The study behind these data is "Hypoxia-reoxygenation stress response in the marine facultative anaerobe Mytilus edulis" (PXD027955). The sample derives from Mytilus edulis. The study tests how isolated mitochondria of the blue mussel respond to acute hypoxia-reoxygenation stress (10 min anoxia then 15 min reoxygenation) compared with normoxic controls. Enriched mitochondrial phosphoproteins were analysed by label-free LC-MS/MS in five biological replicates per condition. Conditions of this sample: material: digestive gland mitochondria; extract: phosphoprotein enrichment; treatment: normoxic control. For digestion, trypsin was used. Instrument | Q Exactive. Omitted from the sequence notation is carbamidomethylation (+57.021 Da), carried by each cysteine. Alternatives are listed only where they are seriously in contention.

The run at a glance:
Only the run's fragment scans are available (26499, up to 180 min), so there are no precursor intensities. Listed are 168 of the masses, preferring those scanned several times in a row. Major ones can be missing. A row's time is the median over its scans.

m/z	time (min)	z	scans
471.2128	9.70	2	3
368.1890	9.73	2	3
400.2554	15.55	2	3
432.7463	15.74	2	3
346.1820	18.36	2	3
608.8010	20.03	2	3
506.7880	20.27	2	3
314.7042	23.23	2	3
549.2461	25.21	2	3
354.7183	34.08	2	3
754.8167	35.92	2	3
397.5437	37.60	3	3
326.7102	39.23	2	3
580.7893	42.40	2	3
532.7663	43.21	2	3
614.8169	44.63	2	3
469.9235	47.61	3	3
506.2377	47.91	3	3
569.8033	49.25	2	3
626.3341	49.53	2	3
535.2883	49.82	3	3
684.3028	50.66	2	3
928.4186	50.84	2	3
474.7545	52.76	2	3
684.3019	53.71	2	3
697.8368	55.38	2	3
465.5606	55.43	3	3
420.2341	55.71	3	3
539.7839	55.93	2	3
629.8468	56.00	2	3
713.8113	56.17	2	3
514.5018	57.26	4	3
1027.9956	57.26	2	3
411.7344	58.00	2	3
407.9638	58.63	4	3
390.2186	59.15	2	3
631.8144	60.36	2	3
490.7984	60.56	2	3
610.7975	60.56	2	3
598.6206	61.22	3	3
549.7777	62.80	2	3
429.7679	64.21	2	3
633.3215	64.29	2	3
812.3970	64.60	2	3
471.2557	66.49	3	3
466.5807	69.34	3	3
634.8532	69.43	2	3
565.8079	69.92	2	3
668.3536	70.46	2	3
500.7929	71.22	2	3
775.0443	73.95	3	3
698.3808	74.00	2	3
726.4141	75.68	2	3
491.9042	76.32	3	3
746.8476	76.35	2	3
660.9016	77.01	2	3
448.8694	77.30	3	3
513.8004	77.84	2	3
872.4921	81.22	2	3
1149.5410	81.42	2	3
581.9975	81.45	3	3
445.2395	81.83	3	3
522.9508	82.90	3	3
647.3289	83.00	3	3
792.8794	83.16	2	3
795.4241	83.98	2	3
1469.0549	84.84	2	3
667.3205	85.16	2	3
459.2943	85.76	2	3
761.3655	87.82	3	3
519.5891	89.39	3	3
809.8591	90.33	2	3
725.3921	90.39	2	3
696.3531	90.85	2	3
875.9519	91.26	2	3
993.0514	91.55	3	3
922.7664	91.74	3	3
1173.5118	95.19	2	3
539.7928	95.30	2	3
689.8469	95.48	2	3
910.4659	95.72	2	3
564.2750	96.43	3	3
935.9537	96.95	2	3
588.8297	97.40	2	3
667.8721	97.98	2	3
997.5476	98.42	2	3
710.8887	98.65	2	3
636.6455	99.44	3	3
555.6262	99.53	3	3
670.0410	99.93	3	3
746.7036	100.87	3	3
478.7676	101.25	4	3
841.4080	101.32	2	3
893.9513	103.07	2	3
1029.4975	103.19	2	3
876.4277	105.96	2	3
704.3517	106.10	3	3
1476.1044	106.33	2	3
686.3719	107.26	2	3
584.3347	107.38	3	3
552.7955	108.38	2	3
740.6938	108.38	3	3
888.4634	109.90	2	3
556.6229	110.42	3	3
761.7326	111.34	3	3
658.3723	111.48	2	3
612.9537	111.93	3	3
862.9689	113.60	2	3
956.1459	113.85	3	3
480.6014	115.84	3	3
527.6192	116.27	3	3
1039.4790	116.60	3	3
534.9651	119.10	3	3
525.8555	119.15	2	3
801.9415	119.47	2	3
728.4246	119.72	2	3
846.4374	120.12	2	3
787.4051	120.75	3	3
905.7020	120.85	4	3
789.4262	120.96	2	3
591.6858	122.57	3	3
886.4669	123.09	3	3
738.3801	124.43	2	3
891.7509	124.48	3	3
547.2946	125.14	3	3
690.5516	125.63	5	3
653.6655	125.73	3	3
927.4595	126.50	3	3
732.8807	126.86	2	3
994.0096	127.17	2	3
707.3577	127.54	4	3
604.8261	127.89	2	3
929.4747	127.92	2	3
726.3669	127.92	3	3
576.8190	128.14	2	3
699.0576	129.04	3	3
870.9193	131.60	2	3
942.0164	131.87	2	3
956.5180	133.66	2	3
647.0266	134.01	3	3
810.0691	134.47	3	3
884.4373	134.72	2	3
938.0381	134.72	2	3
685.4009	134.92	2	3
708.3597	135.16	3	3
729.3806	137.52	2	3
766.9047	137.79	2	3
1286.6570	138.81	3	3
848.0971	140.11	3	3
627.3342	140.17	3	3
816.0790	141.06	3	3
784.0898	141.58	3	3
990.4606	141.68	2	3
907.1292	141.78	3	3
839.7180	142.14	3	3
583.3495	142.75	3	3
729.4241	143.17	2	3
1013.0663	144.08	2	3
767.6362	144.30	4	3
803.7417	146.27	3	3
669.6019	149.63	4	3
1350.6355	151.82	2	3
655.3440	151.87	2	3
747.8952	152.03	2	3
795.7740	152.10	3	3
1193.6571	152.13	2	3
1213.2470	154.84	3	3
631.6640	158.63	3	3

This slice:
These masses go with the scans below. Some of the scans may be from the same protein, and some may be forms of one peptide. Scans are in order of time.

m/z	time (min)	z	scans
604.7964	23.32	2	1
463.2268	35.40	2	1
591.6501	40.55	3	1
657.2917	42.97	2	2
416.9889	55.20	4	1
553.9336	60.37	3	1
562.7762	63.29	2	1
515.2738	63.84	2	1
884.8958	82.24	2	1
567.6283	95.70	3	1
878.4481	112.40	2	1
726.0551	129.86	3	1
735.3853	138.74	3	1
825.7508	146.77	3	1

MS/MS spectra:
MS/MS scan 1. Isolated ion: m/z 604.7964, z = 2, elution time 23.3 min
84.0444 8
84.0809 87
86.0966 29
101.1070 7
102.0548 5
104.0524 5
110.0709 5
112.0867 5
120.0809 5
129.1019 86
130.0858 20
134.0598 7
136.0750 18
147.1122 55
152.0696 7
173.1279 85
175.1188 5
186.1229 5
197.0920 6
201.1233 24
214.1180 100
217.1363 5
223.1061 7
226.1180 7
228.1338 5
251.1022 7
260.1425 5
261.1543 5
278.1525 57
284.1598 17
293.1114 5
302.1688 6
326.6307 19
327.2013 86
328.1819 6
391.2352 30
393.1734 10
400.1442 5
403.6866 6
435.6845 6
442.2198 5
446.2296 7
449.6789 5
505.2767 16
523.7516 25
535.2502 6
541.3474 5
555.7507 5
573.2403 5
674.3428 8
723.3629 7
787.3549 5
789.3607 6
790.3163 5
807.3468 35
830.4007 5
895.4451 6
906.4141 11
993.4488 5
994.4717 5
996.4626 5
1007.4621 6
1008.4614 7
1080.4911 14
Ranked matches:
1. KSGFDVEGQNK	fairly confident, 90%
Marked peaks:
84.0444 8 imm. E-H2O
84.0809 87 imm. K-NH3
86.0966 29 ?
101.1070 7 a1
102.0548 5 imm. E
104.0524 5 ?
110.0709 5 ?
112.0867 5 ?
120.0809 5 imm. F
129.1019 86 y1-H2O
130.0858 20 y1-NH3
134.0598 7 ?
136.0750 18 ?
147.1122 55 y1
152.0696 7 ?
173.1279 85 ?
175.1188 5 ?
186.1229 5 ?
197.0920 6 ?
201.1233 24 ?
214.1180 100 ?
217.1363 5 ?
223.1061 7 ?
226.1180 7 ?
228.1338 5 ?
251.1022 7 ?
260.1425 5 ?
261.1543 5 y2
278.1525 57 ?
284.1598 17 ?
293.1114 5 ?
302.1688 6 ?
326.6307 19 ?
327.2013 86 ?
328.1819 6 ?
391.2352 30 ?
393.1734 10 ?
400.1442 5 ?
403.6866 6 ?
435.6845 6 ?
442.2198 5 ?
446.2296 7 y4
449.6789 5 ?
505.2767 16 ?
523.7516 25 ?
535.2502 6 b5
541.3474 5 ?
555.7507 5 ?
573.2403 5 ?
674.3428 8 y6
723.3629 7 ?
787.3549 5 ?
789.3607 6 y7
790.3163 5 ?
807.3468 35 ?
830.4007 5 ?
895.4451 6 ?
906.4141 11 ?
993.4488 5 y9
994.4717 5 ?
996.4626 5 ?
1007.4621 6 ?
1008.4614 7 ?
1080.4911 14 y10

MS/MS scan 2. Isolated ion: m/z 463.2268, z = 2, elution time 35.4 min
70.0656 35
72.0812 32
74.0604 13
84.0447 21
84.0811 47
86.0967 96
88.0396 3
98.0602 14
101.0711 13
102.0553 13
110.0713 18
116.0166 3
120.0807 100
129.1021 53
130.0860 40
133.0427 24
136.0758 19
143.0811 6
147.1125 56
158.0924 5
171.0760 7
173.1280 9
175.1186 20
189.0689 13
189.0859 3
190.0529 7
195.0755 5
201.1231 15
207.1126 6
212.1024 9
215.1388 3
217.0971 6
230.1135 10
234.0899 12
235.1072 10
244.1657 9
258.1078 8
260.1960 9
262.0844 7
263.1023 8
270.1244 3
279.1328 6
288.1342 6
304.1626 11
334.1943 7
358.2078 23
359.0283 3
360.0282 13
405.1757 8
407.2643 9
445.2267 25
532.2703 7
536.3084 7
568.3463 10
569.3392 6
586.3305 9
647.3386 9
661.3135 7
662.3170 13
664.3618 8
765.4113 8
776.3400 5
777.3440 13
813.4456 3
Ranked matches:
1. CTQEFIK	confident, 99%
Marked peaks:
70.0656 35 ?
72.0812 32 ?
74.0604 13 imm. T
84.0447 21 imm. E-H2O
84.0811 47 imm. K-NH3
86.0967 96 imm. L/I
88.0396 3 ?
98.0602 14 ?
101.0711 13 imm. Q
102.0553 13 imm. E
110.0713 18 ?
116.0166 3 ?
120.0807 100 imm. F
129.1021 53 y1-H2O
130.0860 40 y1-NH3
133.0427 24 a1
136.0758 19 ?
143.0811 6 ?
147.1125 56 y1
158.0924 5 ?
171.0760 7 ?
173.1280 9 ?
175.1186 20 ?
189.0689 13 ?
189.0859 3 ?
190.0529 7 ?
195.0755 5 ?
201.1231 15 ?
207.1126 6 ?
212.1024 9 ?
215.1388 3 ?
217.0971 6 ?
230.1135 10 ?
234.0899 12 a2
235.1072 10 ?
244.1657 9 ?
258.1078 8 ?
260.1960 9 y2
262.0844 7 b2
263.1023 8 ?
270.1244 3 ?
279.1328 6 ?
288.1342 6 ?
304.1626 11 ?
334.1943 7 ?
358.2078 23 ?
359.0283 3 ?
360.0282 13 ?
405.1757 8 QEF internal
407.2643 9 y3
445.2267 25 ?
532.2703 7 ?
536.3084 7 y4
568.3463 10 ?
569.3392 6 ?
586.3305 9 ?
647.3386 9 y5-NH3
661.3135 7 ?
662.3170 13 ?
664.3618 8 y5
765.4113 8 y6
776.3400 5 ?
777.3440 13 ?
813.4456 3 ?

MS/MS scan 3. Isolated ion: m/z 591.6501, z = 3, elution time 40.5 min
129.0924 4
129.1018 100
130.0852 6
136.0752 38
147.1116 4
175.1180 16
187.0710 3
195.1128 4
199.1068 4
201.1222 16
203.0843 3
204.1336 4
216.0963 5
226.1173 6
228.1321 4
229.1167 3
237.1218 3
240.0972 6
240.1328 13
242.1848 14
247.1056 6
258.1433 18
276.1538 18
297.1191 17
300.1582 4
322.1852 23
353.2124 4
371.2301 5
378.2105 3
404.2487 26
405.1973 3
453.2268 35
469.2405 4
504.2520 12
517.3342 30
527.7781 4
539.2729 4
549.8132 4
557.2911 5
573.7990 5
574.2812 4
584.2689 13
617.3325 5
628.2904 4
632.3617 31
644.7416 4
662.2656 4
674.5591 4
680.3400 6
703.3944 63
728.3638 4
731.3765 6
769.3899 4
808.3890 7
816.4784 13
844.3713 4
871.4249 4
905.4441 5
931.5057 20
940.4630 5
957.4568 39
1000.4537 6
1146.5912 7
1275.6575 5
Ranked matches:
1. LKEQGAGGTDLADIKEK	confident, 99%
Marked peaks:
129.0924 4 ?
129.1018 100 y1-H2O
130.0852 6 y1-NH3
136.0752 38 ?
147.1116 4 y1
175.1180 16 ?
187.0710 3 AD internal
195.1128 4 ?
199.1068 4 ?
201.1222 16 DL-CO internal
203.0843 3 ?
204.1336 4 ?
216.0963 5 GGT internal
226.1173 6 ?
228.1321 4 ?
229.1167 3 DL internal
237.1218 3 ?
240.0972 6 ?
240.1328 13 ?
242.1848 14 b2
247.1056 6 ?
258.1433 18 y2-H2O
276.1538 18 y2
297.1191 17 ?
300.1582 4 ?
322.1852 23 ?
353.2124 4 b3-H2O
371.2301 5 b3
378.2105 3 ?
404.2487 26 y3
405.1973 3 ?
453.2268 35 ?
469.2405 4 ?
504.2520 12 ?
517.3342 30 y4
527.7781 4 ?
539.2729 4 b5-NH3
549.8132 4 ?
557.2911 5 ?
573.7990 5 y11^2
574.2812 4 ?
584.2689 13 ?
617.3325 5 ?
628.2904 4 ?
632.3617 31 y5
644.7416 4 ?
662.2656 4 ?
674.5591 4 ?
680.3400 6 ?
703.3944 63 y6
728.3638 4 ?
731.3765 6 ?
769.3899 4 ?
808.3890 7 ?
816.4784 13 y7
844.3713 4 ?
871.4249 4 ?
905.4441 5 ?
931.5057 20 y8
940.4630 5 ?
957.4568 39 b10
1000.4537 6 ?
1146.5912 7 y11
1275.6575 5 ?

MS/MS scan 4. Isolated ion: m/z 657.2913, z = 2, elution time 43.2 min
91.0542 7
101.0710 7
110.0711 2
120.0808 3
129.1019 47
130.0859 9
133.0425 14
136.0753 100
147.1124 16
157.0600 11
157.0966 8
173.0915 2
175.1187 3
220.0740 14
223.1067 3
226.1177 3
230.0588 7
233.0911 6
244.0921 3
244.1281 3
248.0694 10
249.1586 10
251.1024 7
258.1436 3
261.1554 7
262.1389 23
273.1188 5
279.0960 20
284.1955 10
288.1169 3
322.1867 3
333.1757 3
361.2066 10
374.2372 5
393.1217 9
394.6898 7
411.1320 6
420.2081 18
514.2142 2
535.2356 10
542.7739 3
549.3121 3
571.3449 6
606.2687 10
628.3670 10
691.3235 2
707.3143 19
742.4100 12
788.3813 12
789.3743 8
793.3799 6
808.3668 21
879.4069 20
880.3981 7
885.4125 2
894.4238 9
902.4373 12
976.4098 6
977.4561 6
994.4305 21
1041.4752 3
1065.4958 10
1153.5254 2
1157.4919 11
Ranked matches:
1. GVYDATTADSADK	fairly confident, 90%
Marked peaks:
91.0542 7 ?
101.0710 7 ?
110.0711 2 ?
120.0808 3 ?
129.1019 47 a2
130.0859 9 y1-NH3
133.0425 14 ?
136.0753 100 imm. Y
147.1124 16 y1
157.0600 11 ?
157.0966 8 b2
173.0915 2 AT internal
175.1187 3 ?
220.0740 14 ?
223.1067 3 ?
226.1177 3 ?
230.0588 7 ?
233.0911 6 ?
244.0921 3 ?
244.1281 3 y2-H2O
248.0694 10 ?
249.1586 10 ?
251.1024 7 YD-CO internal
258.1436 3 ?
261.1554 7 ?
262.1389 23 y2
273.1188 5 ?
279.0960 20 YD internal
284.1955 10 ?
288.1169 3 DAT internal
322.1867 3 ?
333.1757 3 y3
361.2066 10 ?
374.2372 5 ?
393.1217 9 ?
394.6898 7 ?
411.1320 6 ?
420.2081 18 y4
514.2142 2 ?
535.2356 10 y5
542.7739 3 ?
549.3121 3 ?
571.3449 6 ?
606.2687 10 y6
628.3670 10 ?
691.3235 2 ?
707.3143 19 y7
742.4100 12 ?
788.3813 12 ?
789.3743 8 ?
793.3799 6 ?
808.3668 21 y8
879.4069 20 y9
880.3981 7 ?
885.4125 2 ?
894.4238 9 ?
902.4373 12 ?
976.4098 6 y10-H2O
977.4561 6 ?
994.4305 21 y10
1041.4752 3 ?
1065.4958 10 ?
1153.5254 2 ?
1157.4919 11 y11

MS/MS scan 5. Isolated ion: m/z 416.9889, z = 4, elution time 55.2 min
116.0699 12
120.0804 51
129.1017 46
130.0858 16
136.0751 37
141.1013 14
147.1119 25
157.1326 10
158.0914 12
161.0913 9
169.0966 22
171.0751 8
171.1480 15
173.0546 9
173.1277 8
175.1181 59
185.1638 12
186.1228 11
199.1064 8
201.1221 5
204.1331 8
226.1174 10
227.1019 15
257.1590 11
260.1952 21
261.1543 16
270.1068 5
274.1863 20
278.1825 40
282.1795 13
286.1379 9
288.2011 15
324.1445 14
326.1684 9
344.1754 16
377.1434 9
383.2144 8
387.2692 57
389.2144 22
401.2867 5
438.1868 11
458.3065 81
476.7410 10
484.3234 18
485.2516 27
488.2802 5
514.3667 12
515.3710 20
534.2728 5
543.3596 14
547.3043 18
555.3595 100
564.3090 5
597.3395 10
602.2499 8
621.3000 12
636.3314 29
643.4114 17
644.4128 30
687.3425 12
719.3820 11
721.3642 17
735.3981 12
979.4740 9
Ranked matches:
1. LGDENKKPEVPALVR	fairly confident, 90%
Marked peaks:
116.0699 12 ?
120.0804 51 ?
129.1017 46 ?
130.0858 16 ?
136.0751 37 ?
141.1013 14 ?
147.1119 25 ?
157.1326 10 ?
158.0914 12 y1-NH3
161.0913 9 ?
169.0966 22 ?
171.0751 8 ?
171.1480 15 ?
173.0546 9 ?
173.1277 8 ?
175.1181 59 y1
185.1638 12 ?
186.1228 11 ?
199.1064 8 ?
201.1221 5 ?
204.1331 8 ?
226.1174 10 ?
227.1019 15 ?
257.1590 11 y2-NH3
260.1952 21 ?
261.1543 16 ?
270.1068 5 ?
274.1863 20 y2
278.1825 40 y5^2
282.1795 13 PAL internal
286.1379 9 b3
288.2011 15 ?
324.1445 14 ?
326.1684 9 PEV internal
344.1754 16 ?
377.1434 9 ?
383.2144 8 ?
387.2692 57 y3
389.2144 22 ?
401.2867 5 ?
438.1868 11 ?
458.3065 81 y4
476.7410 10 ?
484.3234 18 ?
485.2516 27 ?
488.2802 5 ?
514.3667 12 ?
515.3710 20 ?
534.2728 5 ?
543.3596 14 ?
547.3043 18 ?
555.3595 100 y5
564.3090 5 ?
597.3395 10 ?
602.2499 8 ?
621.3000 12 ?
636.3314 29 ?
643.4114 17 ?
644.4128 30 ?
687.3425 12 ?
719.3820 11 ?
721.3642 17 ?
735.3981 12 ?
979.4740 9 ?

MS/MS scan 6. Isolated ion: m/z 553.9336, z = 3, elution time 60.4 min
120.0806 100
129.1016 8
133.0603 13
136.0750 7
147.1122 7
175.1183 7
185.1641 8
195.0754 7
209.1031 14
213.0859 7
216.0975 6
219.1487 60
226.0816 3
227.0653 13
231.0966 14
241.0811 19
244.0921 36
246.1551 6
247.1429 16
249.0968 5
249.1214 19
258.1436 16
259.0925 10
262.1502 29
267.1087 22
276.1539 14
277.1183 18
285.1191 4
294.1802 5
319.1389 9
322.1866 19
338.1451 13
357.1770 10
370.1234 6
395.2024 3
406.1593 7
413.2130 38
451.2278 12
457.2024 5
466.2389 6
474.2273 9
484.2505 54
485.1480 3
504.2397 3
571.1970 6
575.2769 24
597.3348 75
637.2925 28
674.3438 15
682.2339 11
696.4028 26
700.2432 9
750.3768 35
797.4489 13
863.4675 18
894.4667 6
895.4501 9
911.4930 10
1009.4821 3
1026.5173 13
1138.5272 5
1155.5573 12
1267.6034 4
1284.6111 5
Ranked matches:
1. VFEEEDNTVIAHEK	confident, 99%
Marked peaks:
120.0806 100 imm. F
129.1016 8 y1-H2O
133.0603 13 ?
136.0750 7 ?
147.1122 7 y1
175.1183 7 ?
185.1641 8 ?
195.0754 7 ?
209.1031 14 AH internal
213.0859 7 ?
216.0975 6 NT internal
219.1487 60 a2
226.0816 3 ?
227.0653 13 ?
231.0966 14 EE-CO internal
241.0811 19 EE-H2O internal
244.0921 36 ?
246.1551 6 ?
247.1429 16 b2
249.0968 5 HE-H2O internal
249.1214 19 FE-CO internal
258.1436 16 y2-H2O
259.0925 10 EE internal
262.1502 29 ?
267.1087 22 HE internal
276.1539 14 y2
277.1183 18 FE internal
285.1191 4 ?
294.1802 5 ?
319.1389 9 ?
322.1866 19 IAH internal
338.1451 13 AHE internal
357.1770 10 ?
370.1234 6 ?
395.2024 3 y3-H2O
406.1593 7 FEE internal
413.2130 38 y3
451.2278 12 IAHE internal
457.2024 5 ?
466.2389 6 y4-H2O
474.2273 9 ?
484.2505 54 y4
485.1480 3 ?
504.2397 3 ?
571.1970 6 ?
575.2769 24 ?
597.3348 75 y5
637.2925 28 ?
674.3438 15 ?
682.2339 11 ?
696.4028 26 y6
700.2432 9 ?
750.3768 35 ?
797.4489 13 y7
863.4675 18 ?
894.4667 6 y8-NH3
895.4501 9 ?
911.4930 10 y8
1009.4821 3 y9-NH3
1026.5173 13 y9
1138.5272 5 y10-NH3
1155.5573 12 y10
1267.6034 4 ?
1284.6111 5 y11

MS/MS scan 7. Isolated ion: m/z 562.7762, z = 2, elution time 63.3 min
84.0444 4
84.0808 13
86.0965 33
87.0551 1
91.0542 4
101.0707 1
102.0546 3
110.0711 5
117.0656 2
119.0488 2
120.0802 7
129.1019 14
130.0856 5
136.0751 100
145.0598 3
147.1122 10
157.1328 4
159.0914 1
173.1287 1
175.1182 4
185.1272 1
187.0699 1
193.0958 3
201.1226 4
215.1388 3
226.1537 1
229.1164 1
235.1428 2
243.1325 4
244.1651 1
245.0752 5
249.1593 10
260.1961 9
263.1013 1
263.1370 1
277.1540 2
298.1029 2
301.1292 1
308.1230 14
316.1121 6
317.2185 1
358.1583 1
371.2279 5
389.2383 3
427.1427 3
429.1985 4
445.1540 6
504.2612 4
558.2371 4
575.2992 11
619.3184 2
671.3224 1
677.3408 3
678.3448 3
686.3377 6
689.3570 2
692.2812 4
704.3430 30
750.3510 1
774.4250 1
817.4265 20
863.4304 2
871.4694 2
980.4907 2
Ranked matches:
1. SGYIEADELK	confident, 99%
Marked peaks:
84.0444 4 imm. E-H2O
84.0808 13 imm. K-NH3
86.0965 33 imm. L/I
87.0551 1 ?
91.0542 4 ?
101.0707 1 ?
102.0546 3 imm. E
110.0711 5 ?
117.0656 2 a2
119.0488 2 ?
120.0802 7 ?
129.1019 14 y1-H2O
130.0856 5 y1-NH3
136.0751 100 imm. Y
145.0598 3 b2
147.1122 10 y1
157.1328 4 ?
159.0914 1 ?
173.1287 1 ?
175.1182 4 ?
185.1272 1 ?
187.0699 1 AD internal
193.0958 3 ?
201.1226 4 ?
215.1388 3 IE-CO internal
226.1537 1 ?
229.1164 1 ?
235.1428 2 ?
243.1325 4 IE internal
244.1651 1 ?
245.0752 5 DE internal
249.1593 10 YI-CO internal
260.1961 9 y2
263.1013 1 ?
263.1370 1 ?
277.1540 2 YI internal
298.1029 2 EAD-H2O internal
301.1292 1 ?
308.1230 14 b3
316.1121 6 EAD internal
317.2185 1 ?
358.1583 1 DEL internal
371.2279 5 y3-H2O
389.2383 3 y3
427.1427 3 ?
429.1985 4 IEAD internal
445.1540 6 EADE internal
504.2612 4 y4
558.2371 4 ?
575.2992 11 y5
619.3184 2 ?
671.3224 1 ?
677.3408 3 ?
678.3448 3 ?
686.3377 6 y6-H2O
689.3570 2 ?
692.2812 4 ?
704.3430 30 y6
750.3510 1 ?
774.4250 1 ?
817.4265 20 y7
863.4304 2 ?
871.4694 2 ?
980.4907 2 y8

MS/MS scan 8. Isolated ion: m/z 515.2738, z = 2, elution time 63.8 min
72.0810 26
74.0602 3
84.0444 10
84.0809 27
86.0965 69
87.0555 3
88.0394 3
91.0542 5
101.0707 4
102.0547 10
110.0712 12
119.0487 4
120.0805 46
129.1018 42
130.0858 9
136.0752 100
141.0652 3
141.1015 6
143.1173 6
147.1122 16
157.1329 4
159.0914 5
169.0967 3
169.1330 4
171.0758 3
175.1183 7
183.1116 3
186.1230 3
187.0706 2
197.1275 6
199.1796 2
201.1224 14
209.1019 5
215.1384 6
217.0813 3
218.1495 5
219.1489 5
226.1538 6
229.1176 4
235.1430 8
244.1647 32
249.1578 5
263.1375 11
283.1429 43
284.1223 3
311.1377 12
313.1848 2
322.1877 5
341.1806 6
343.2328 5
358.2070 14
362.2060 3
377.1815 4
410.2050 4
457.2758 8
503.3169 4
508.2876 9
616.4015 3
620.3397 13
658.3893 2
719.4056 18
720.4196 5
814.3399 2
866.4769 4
Ranked matches:
1. YFVYVNPK	confident, 99%
Marked peaks:
72.0810 26 imm. V
74.0602 3 ?
84.0444 10 ?
84.0809 27 imm. K-NH3
86.0965 69 ?
87.0555 3 imm. N
88.0394 3 ?
91.0542 5 ?
101.0707 4 ?
102.0547 10 ?
110.0712 12 ?
119.0487 4 ?
120.0805 46 imm. F
129.1018 42 y1-H2O
130.0858 9 y1-NH3
136.0752 100 imm. Y
141.0652 3 ?
141.1015 6 ?
143.1173 6 ?
147.1122 16 y1
157.1329 4 ?
159.0914 5 ?
169.0967 3 ?
169.1330 4 ?
171.0758 3 ?
175.1183 7 ?
183.1116 3 ?
186.1230 3 ?
187.0706 2 ?
197.1275 6 ?
199.1796 2 ?
201.1224 14 ?
209.1019 5 ?
215.1384 6 ?
217.0813 3 ?
218.1495 5 ?
219.1489 5 ?
226.1538 6 y2-H2O
229.1176 4 ?
235.1430 8 VY-CO internal
244.1647 32 y2
249.1578 5 ?
263.1375 11 VY internal
283.1429 43 a2
284.1223 3 ?
311.1377 12 b2
313.1848 2 ?
322.1877 5 ?
341.1806 6 y3-NH3
343.2328 5 ?
358.2070 14 y3
362.2060 3 VYV internal
377.1815 4 YVN internal
410.2050 4 b3
457.2758 8 y4
503.3169 4 ?
508.2876 9 ?
616.4015 3 ?
620.3397 13 y5
658.3893 2 ?
719.4056 18 y6
720.4196 5 ?
814.3399 2 ?
866.4769 4 y7

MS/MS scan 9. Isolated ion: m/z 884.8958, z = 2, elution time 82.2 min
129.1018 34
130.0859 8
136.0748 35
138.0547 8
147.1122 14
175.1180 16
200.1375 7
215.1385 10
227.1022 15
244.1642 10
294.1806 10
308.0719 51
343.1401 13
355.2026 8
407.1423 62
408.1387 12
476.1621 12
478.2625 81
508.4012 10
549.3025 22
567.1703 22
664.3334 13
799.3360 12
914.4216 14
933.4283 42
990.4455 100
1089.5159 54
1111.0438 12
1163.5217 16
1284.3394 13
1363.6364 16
Ranked matches:
1. M[+15.9949]CVCIVGPGDDAPSFK	fairly confident, 90%
Marked peaks:
129.1018 34 y1-H2O
130.0859 8 y1-NH3
136.0748 35 ?
138.0547 8 ?
147.1122 14 y1
175.1180 16 ?
200.1375 7 ?
215.1385 10 ?
227.1022 15 ?
244.1642 10 ?
294.1806 10 y2
308.0719 51 b2
343.1401 13 b3-CH4SO
355.2026 8 ?
407.1423 62 b3
408.1387 12 ?
476.1621 12 ?
478.2625 81 y4
508.4012 10 ?
549.3025 22 y5
567.1703 22 b4
664.3334 13 y6
799.3360 12 ?
914.4216 14 ?
933.4283 42 y9
990.4455 100 y10
1089.5159 54 y11
1111.0438 12 ?
1163.5217 16 ?
1284.3394 13 ?
1363.6364 16 ?

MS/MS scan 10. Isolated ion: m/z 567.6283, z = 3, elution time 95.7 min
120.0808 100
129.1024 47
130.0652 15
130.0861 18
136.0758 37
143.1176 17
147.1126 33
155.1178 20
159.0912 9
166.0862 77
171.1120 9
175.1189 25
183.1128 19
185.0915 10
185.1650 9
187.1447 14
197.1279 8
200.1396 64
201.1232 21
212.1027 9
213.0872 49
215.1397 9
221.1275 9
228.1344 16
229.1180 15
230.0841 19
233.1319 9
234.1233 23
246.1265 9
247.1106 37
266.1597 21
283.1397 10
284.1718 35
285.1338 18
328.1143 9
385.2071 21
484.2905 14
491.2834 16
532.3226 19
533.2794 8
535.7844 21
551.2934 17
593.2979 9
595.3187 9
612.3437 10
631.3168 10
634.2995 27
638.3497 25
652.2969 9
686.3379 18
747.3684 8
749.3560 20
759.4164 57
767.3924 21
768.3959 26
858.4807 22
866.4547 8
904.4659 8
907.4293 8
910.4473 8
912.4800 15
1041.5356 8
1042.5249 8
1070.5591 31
Ranked matches:
1. VM[+15.9949]IGVDPDVFQSIHK	confident, 99%
Marked peaks:
120.0808 100 imm. F
129.1024 47 y1-H2O
130.0652 15 ?
130.0861 18 y1-NH3
136.0758 37 ?
143.1176 17 ?
147.1126 33 y1
155.1178 20 ?
159.0912 9 ?
166.0862 77 ?
171.1120 9 ?
175.1189 25 ?
183.1128 19 b2-CH4SO
185.0915 10 ?
185.1650 9 ?
187.1447 14 ?
197.1279 8 ?
200.1396 64 ?
201.1232 21 ?
212.1027 9 ?
213.0872 49 ?
215.1397 9 ?
221.1275 9 ?
228.1344 16 ?
229.1180 15 ?
230.0841 19 ?
233.1319 9 ?
234.1233 23 ?
246.1265 9 ?
247.1106 37 b2
266.1597 21 y2-H2O
283.1397 10 ?
284.1718 35 y2
285.1338 18 ?
328.1143 9 DPD internal
385.2071 21 IGVD internal
484.2905 14 y4
491.2834 16 ?
532.3226 19 ?
533.2794 8 ?
535.7844 21 y9^2
551.2934 17 ?
593.2979 9 y10^2
595.3187 9 y5-NH3
612.3437 10 y5
631.3168 10 b6
634.2995 27 ?
638.3497 25 ?
652.2969 9 ?
686.3379 18 ?
747.3684 8 ?
749.3560 20 ?
759.4164 57 y6
767.3924 21 ?
768.3959 26 ?
858.4807 22 y7
866.4547 8 ?
904.4659 8 ?
907.4293 8 ?
910.4473 8 ?
912.4800 15 ?
1041.5356 8 ?
1042.5249 8 ?
1070.5591 31 y9

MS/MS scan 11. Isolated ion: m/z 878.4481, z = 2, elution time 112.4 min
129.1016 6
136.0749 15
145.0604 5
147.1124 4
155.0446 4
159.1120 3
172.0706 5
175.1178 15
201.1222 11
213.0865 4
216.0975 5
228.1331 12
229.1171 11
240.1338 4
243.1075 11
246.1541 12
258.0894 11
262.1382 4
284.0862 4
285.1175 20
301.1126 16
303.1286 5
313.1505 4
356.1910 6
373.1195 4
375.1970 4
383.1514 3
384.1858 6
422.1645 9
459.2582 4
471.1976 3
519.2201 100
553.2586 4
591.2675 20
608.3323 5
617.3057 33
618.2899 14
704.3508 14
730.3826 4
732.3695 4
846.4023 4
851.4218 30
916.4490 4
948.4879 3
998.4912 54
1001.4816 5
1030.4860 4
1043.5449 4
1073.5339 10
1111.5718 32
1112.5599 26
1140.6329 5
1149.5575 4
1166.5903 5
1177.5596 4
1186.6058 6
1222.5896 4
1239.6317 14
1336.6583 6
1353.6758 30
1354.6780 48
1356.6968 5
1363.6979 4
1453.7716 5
Ranked matches:
1. GNEVGLLNLEVVPCDK	confident, 99%
Marked peaks:
129.1016 6 y1-H2O
136.0749 15 ?
145.0604 5 ?
147.1124 4 y1
155.0446 4 b2-NH3
159.1120 3 ?
172.0706 5 b2
175.1178 15 ?
201.1222 11 ?
213.0865 4 ?
216.0975 5 ?
228.1331 12 ?
229.1171 11 ?
240.1338 4 ?
243.1075 11 ?
246.1541 12 ?
258.0894 11 ?
262.1382 4 y2
284.0862 4 b3-NH3
285.1175 20 ?
301.1126 16 b3
303.1286 5 ?
313.1505 4 ?
356.1910 6 ?
373.1195 4 ?
375.1970 4 ?
383.1514 3 b4-NH3
384.1858 6 ?
422.1645 9 y3
459.2582 4 ?
471.1976 3 ?
519.2201 100 y4
553.2586 4 b6-NH3
591.2675 20 ?
608.3323 5 ?
617.3057 33 ?
618.2899 14 y5
704.3508 14 ?
730.3826 4 ?
732.3695 4 ?
846.4023 4 y7
851.4218 30 ?
916.4490 4 ?
948.4879 3 ?
998.4912 54 ?
1001.4816 5 ?
1030.4860 4 ?
1043.5449 4 ?
1073.5339 10 y9
1111.5718 32 ?
1112.5599 26 ?
1140.6329 5 ?
1149.5575 4 ?
1166.5903 5 ?
1177.5596 4 ?
1186.6058 6 y10
1222.5896 4 ?
1239.6317 14 ?
1336.6583 6 ?
1353.6758 30 ?
1354.6780 48 ?
1356.6968 5 y12
1363.6979 4 ?
1453.7716 5 ?
Further peaks fit a co-eluting peptide: SGASVNQLFFLSEEAR (2+, m/z 877.94): b2 145.0604, y1 175.1178, b3 216.0975, y2 246.1541, b4 303.1286, y3 375.1970, y5 591.2675, y6 704.3508, y7 851.4218, y8 998.4912, y9 1111.5718, y10 1239.6317, y11 1353.6758

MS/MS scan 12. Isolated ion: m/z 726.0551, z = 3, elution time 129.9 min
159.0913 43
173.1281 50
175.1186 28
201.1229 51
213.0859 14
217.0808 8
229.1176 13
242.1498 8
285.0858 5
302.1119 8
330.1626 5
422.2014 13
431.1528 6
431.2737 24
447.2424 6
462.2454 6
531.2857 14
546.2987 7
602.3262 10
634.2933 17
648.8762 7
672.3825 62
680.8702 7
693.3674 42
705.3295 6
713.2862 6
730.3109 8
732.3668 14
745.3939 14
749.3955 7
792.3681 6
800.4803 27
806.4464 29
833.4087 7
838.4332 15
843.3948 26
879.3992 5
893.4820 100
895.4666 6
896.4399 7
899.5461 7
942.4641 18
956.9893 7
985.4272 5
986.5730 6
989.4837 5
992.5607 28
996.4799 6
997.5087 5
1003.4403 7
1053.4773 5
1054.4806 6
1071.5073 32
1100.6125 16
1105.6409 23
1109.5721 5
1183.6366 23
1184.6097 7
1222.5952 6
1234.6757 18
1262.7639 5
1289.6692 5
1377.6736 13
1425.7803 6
Ranked matches:
1. LPDFNQQVELVSLFDQKR	confident, 98%
Marked peaks:
159.0913 43 ?
173.1281 50 ?
175.1186 28 y1
201.1229 51 ?
213.0859 14 ?
217.0808 8 ?
229.1176 13 ?
242.1498 8 ?
285.0858 5 ?
302.1119 8 ?
330.1626 5 ?
422.2014 13 ?
431.1528 6 ?
431.2737 24 y3
447.2424 6 y7^2
462.2454 6 ?
531.2857 14 ?
546.2987 7 y4
602.3262 10 ?
634.2933 17 ?
648.8762 7 ?
672.3825 62 ?
680.8702 7 ?
693.3674 42 y5
705.3295 6 ?
713.2862 6 ?
730.3109 8 PDFNQQ internal
732.3668 14 ?
745.3939 14 ?
749.3955 7 ?
792.3681 6 ?
800.4803 27 ?
806.4464 29 y6
833.4087 7 ?
838.4332 15 ?
843.3948 26 b7
879.3992 5 ?
893.4820 100 y7
895.4666 6 ?
896.4399 7 ?
899.5461 7 ?
942.4641 18 b8
956.9893 7 ?
985.4272 5 ?
986.5730 6 ?
989.4837 5 ?
992.5607 28 y8
996.4799 6 ?
997.5087 5 ?
1003.4403 7 ?
1053.4773 5 ?
1054.4806 6 b9-NH3
1071.5073 32 b9
1100.6125 16 ?
1105.6409 23 y9
1109.5721 5 ?
1183.6366 23 ?
1184.6097 7 b10
1222.5952 6 ?
1234.6757 18 y10
1262.7639 5 ?
1289.6692 5 ?
1377.6736 13 ?
1425.7803 6 ?

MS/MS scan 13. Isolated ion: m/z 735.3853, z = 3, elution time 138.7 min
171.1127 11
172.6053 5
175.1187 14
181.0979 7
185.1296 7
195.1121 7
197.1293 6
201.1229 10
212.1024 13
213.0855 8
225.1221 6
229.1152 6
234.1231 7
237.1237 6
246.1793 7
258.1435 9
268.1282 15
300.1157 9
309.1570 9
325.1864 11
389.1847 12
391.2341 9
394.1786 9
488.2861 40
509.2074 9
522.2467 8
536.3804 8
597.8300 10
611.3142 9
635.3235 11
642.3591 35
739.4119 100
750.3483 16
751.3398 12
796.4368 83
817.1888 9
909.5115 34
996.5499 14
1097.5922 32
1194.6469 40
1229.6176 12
Ranked matches:
1. IQM[+15.9949]FVDIFPTSLGPPGPPFK	confident, 99%
Marked peaks:
171.1127 11 LG internal
172.6053 5 ?
175.1187 14 ?
181.0979 7 ?
185.1296 7 ?
195.1121 7 PP internal
197.1293 6 ?
201.1229 10 SL internal
212.1024 13 ?
213.0855 8 ?
225.1221 6 b2-NH3
229.1152 6 ?
234.1231 7 ?
237.1237 6 ?
246.1793 7 ?
258.1435 9 SLG internal
268.1282 15 ?
300.1157 9 ?
309.1570 9 GPPG internal
325.1864 11 b3-CH4SO
389.1847 12 b3
391.2341 9 y3
394.1786 9 M[+15.9949]FV internal
488.2861 40 y4
509.2074 9 M[+15.9949]FVD internal
522.2467 8 ?
536.3804 8 ?
597.8300 10 y12^2
611.3142 9 ?
635.3235 11 b5
642.3591 35 y6
739.4119 100 y7
750.3483 16 b6
751.3398 12 ?
796.4368 83 y8
817.1888 9 ?
909.5115 34 y9
996.5499 14 y10
1097.5922 32 y11
1194.6469 40 y12
1229.6176 12 ?

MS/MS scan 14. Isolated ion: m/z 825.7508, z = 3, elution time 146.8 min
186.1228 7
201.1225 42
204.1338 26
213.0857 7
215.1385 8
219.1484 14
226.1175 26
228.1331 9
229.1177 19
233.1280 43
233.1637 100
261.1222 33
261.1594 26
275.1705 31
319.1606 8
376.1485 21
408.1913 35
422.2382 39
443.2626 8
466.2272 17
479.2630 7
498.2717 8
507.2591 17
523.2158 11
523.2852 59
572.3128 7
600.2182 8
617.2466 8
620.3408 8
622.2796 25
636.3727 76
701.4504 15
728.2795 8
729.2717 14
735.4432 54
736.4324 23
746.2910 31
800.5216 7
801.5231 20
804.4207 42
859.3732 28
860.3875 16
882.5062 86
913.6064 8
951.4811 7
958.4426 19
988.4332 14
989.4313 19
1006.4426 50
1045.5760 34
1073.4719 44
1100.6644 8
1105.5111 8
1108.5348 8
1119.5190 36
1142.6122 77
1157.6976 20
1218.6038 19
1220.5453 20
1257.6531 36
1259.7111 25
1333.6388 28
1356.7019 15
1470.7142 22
Ranked matches:
1. LFGSDDNKELVDPYFVLTFAGK	confident, 99%
Marked peaks:
186.1228 7 y2-H2O
201.1225 42 ?
204.1338 26 y2
213.0857 7 DP internal
215.1385 8 LT internal
219.1484 14 ?
226.1175 26 ?
228.1331 9 ?
229.1177 19 ?
233.1280 43 PY-CO internal
233.1637 100 a2
261.1222 33 PY internal
261.1594 26 b2
275.1705 31 y3
319.1606 8 ?
376.1485 21 DPY internal
408.1913 35 PYF internal
422.2382 39 y4
443.2626 8 ?
466.2272 17 ?
479.2630 7 ?
498.2717 8 ?
507.2591 17 PYFV internal
523.2158 11 DPYF internal
523.2852 59 y5
572.3128 7 ?
600.2182 8 ?
617.2466 8 b6-H2O
620.3408 8 PYFVL internal
622.2796 25 ?
636.3727 76 y6
701.4504 15 ?
728.2795 8 ?
729.2717 14 ?
735.4432 54 y7
736.4324 23 ?
746.2910 31 ?
800.5216 7 ?
801.5231 20 ?
804.4207 42 ?
859.3732 28 ?
860.3875 16 b8-NH3
882.5062 86 y8
913.6064 8 ?
951.4811 7 ?
958.4426 19 ?
988.4332 14 b9-H2O
989.4313 19 b9-NH3
1006.4426 50 b9
1045.5760 34 y9
1073.4719 44 ?
1100.6644 8 ?
1105.5111 8 ?
1108.5348 8 ?
1119.5190 36 b10
1142.6122 77 y10
1157.6976 20 ?
1218.6038 19 b11
1220.5453 20 ?
1257.6531 36 y11
1259.7111 25 ?
1333.6388 28 b12
1356.7019 15 y12
1470.7142 22 ?

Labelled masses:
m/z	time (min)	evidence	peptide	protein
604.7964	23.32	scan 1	KSGFDVEGQNK	Kinesin-like KIF1-type domain-containing protein (A0A8S3R3X3)
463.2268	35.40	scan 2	CTQEFIK	Kinesin-like KIF1-type domain-containing protein (A0A8S3R3X3)
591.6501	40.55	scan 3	LKEQGAGGTDLADIKEK	Kinesin-like KIF1-type domain-containing protein (A0A8S3R3X3)
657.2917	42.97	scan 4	GVYDATTADSADK	Kinesin-like KIF1-type domain-containing protein (A0A8S3R3X3)
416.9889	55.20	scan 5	LGDENKKPEVPALVR	MYOF (A0A8S3QE80)
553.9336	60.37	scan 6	VFEEEDNTVIAHEK	Small ribosomal subunit protein mS40 (A0A8S3VE35)
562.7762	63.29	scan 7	SGYIEADELK	Calretinin,Secretagogin,Calbindin,Calbindin-32 (A0A8S3QH27)
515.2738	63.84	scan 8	YFVYVNPK	Kinesin-like KIF1-type domain-containing protein (A0A8S3R3X3)
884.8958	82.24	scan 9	M[+15.9949]CVCIVGPGDDAPSFK	MYOF (A0A8S3QE80)
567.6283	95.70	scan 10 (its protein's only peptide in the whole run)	VM[+15.9949]IGVDPDVFQSIHK	RING-type E3 ubiquitin transferase (A0A8S3TKX2) (rests on one peptide)
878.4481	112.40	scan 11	GNEVGLLNLEVVPCDK	Kinesin-like KIF1-type domain-containing protein (A0A8S3R3X3)
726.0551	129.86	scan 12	LPDFNQQVELVSLFDQKR	MYOF (A0A8S3QE80)
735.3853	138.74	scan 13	IQM[+15.9949]FVDIFPTSLGPPGPPFK	MYOF (A0A8S3QE80)
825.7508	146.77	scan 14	LFGSDDNKELVDPYFVLTFAGK	a variant or close relative of MYOF (A0A8S3QE80)

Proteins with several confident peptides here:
- Scans 1, 2, 3, 4, 8 and 11: 6 peptides of Kinesin-like KIF1-type domain-containing protein (MEDL_16480, A0A8S3R3X3). These scans cover residues 39-55, 125-132, 156-166, 305-320, 401-407 and 507-519 of its 576 residues.
- Scans 5, 9, 12, 13 and 14: 5 peptides of MYOF (MEDL_10205, A0A8S3QE80) or of its close relatives.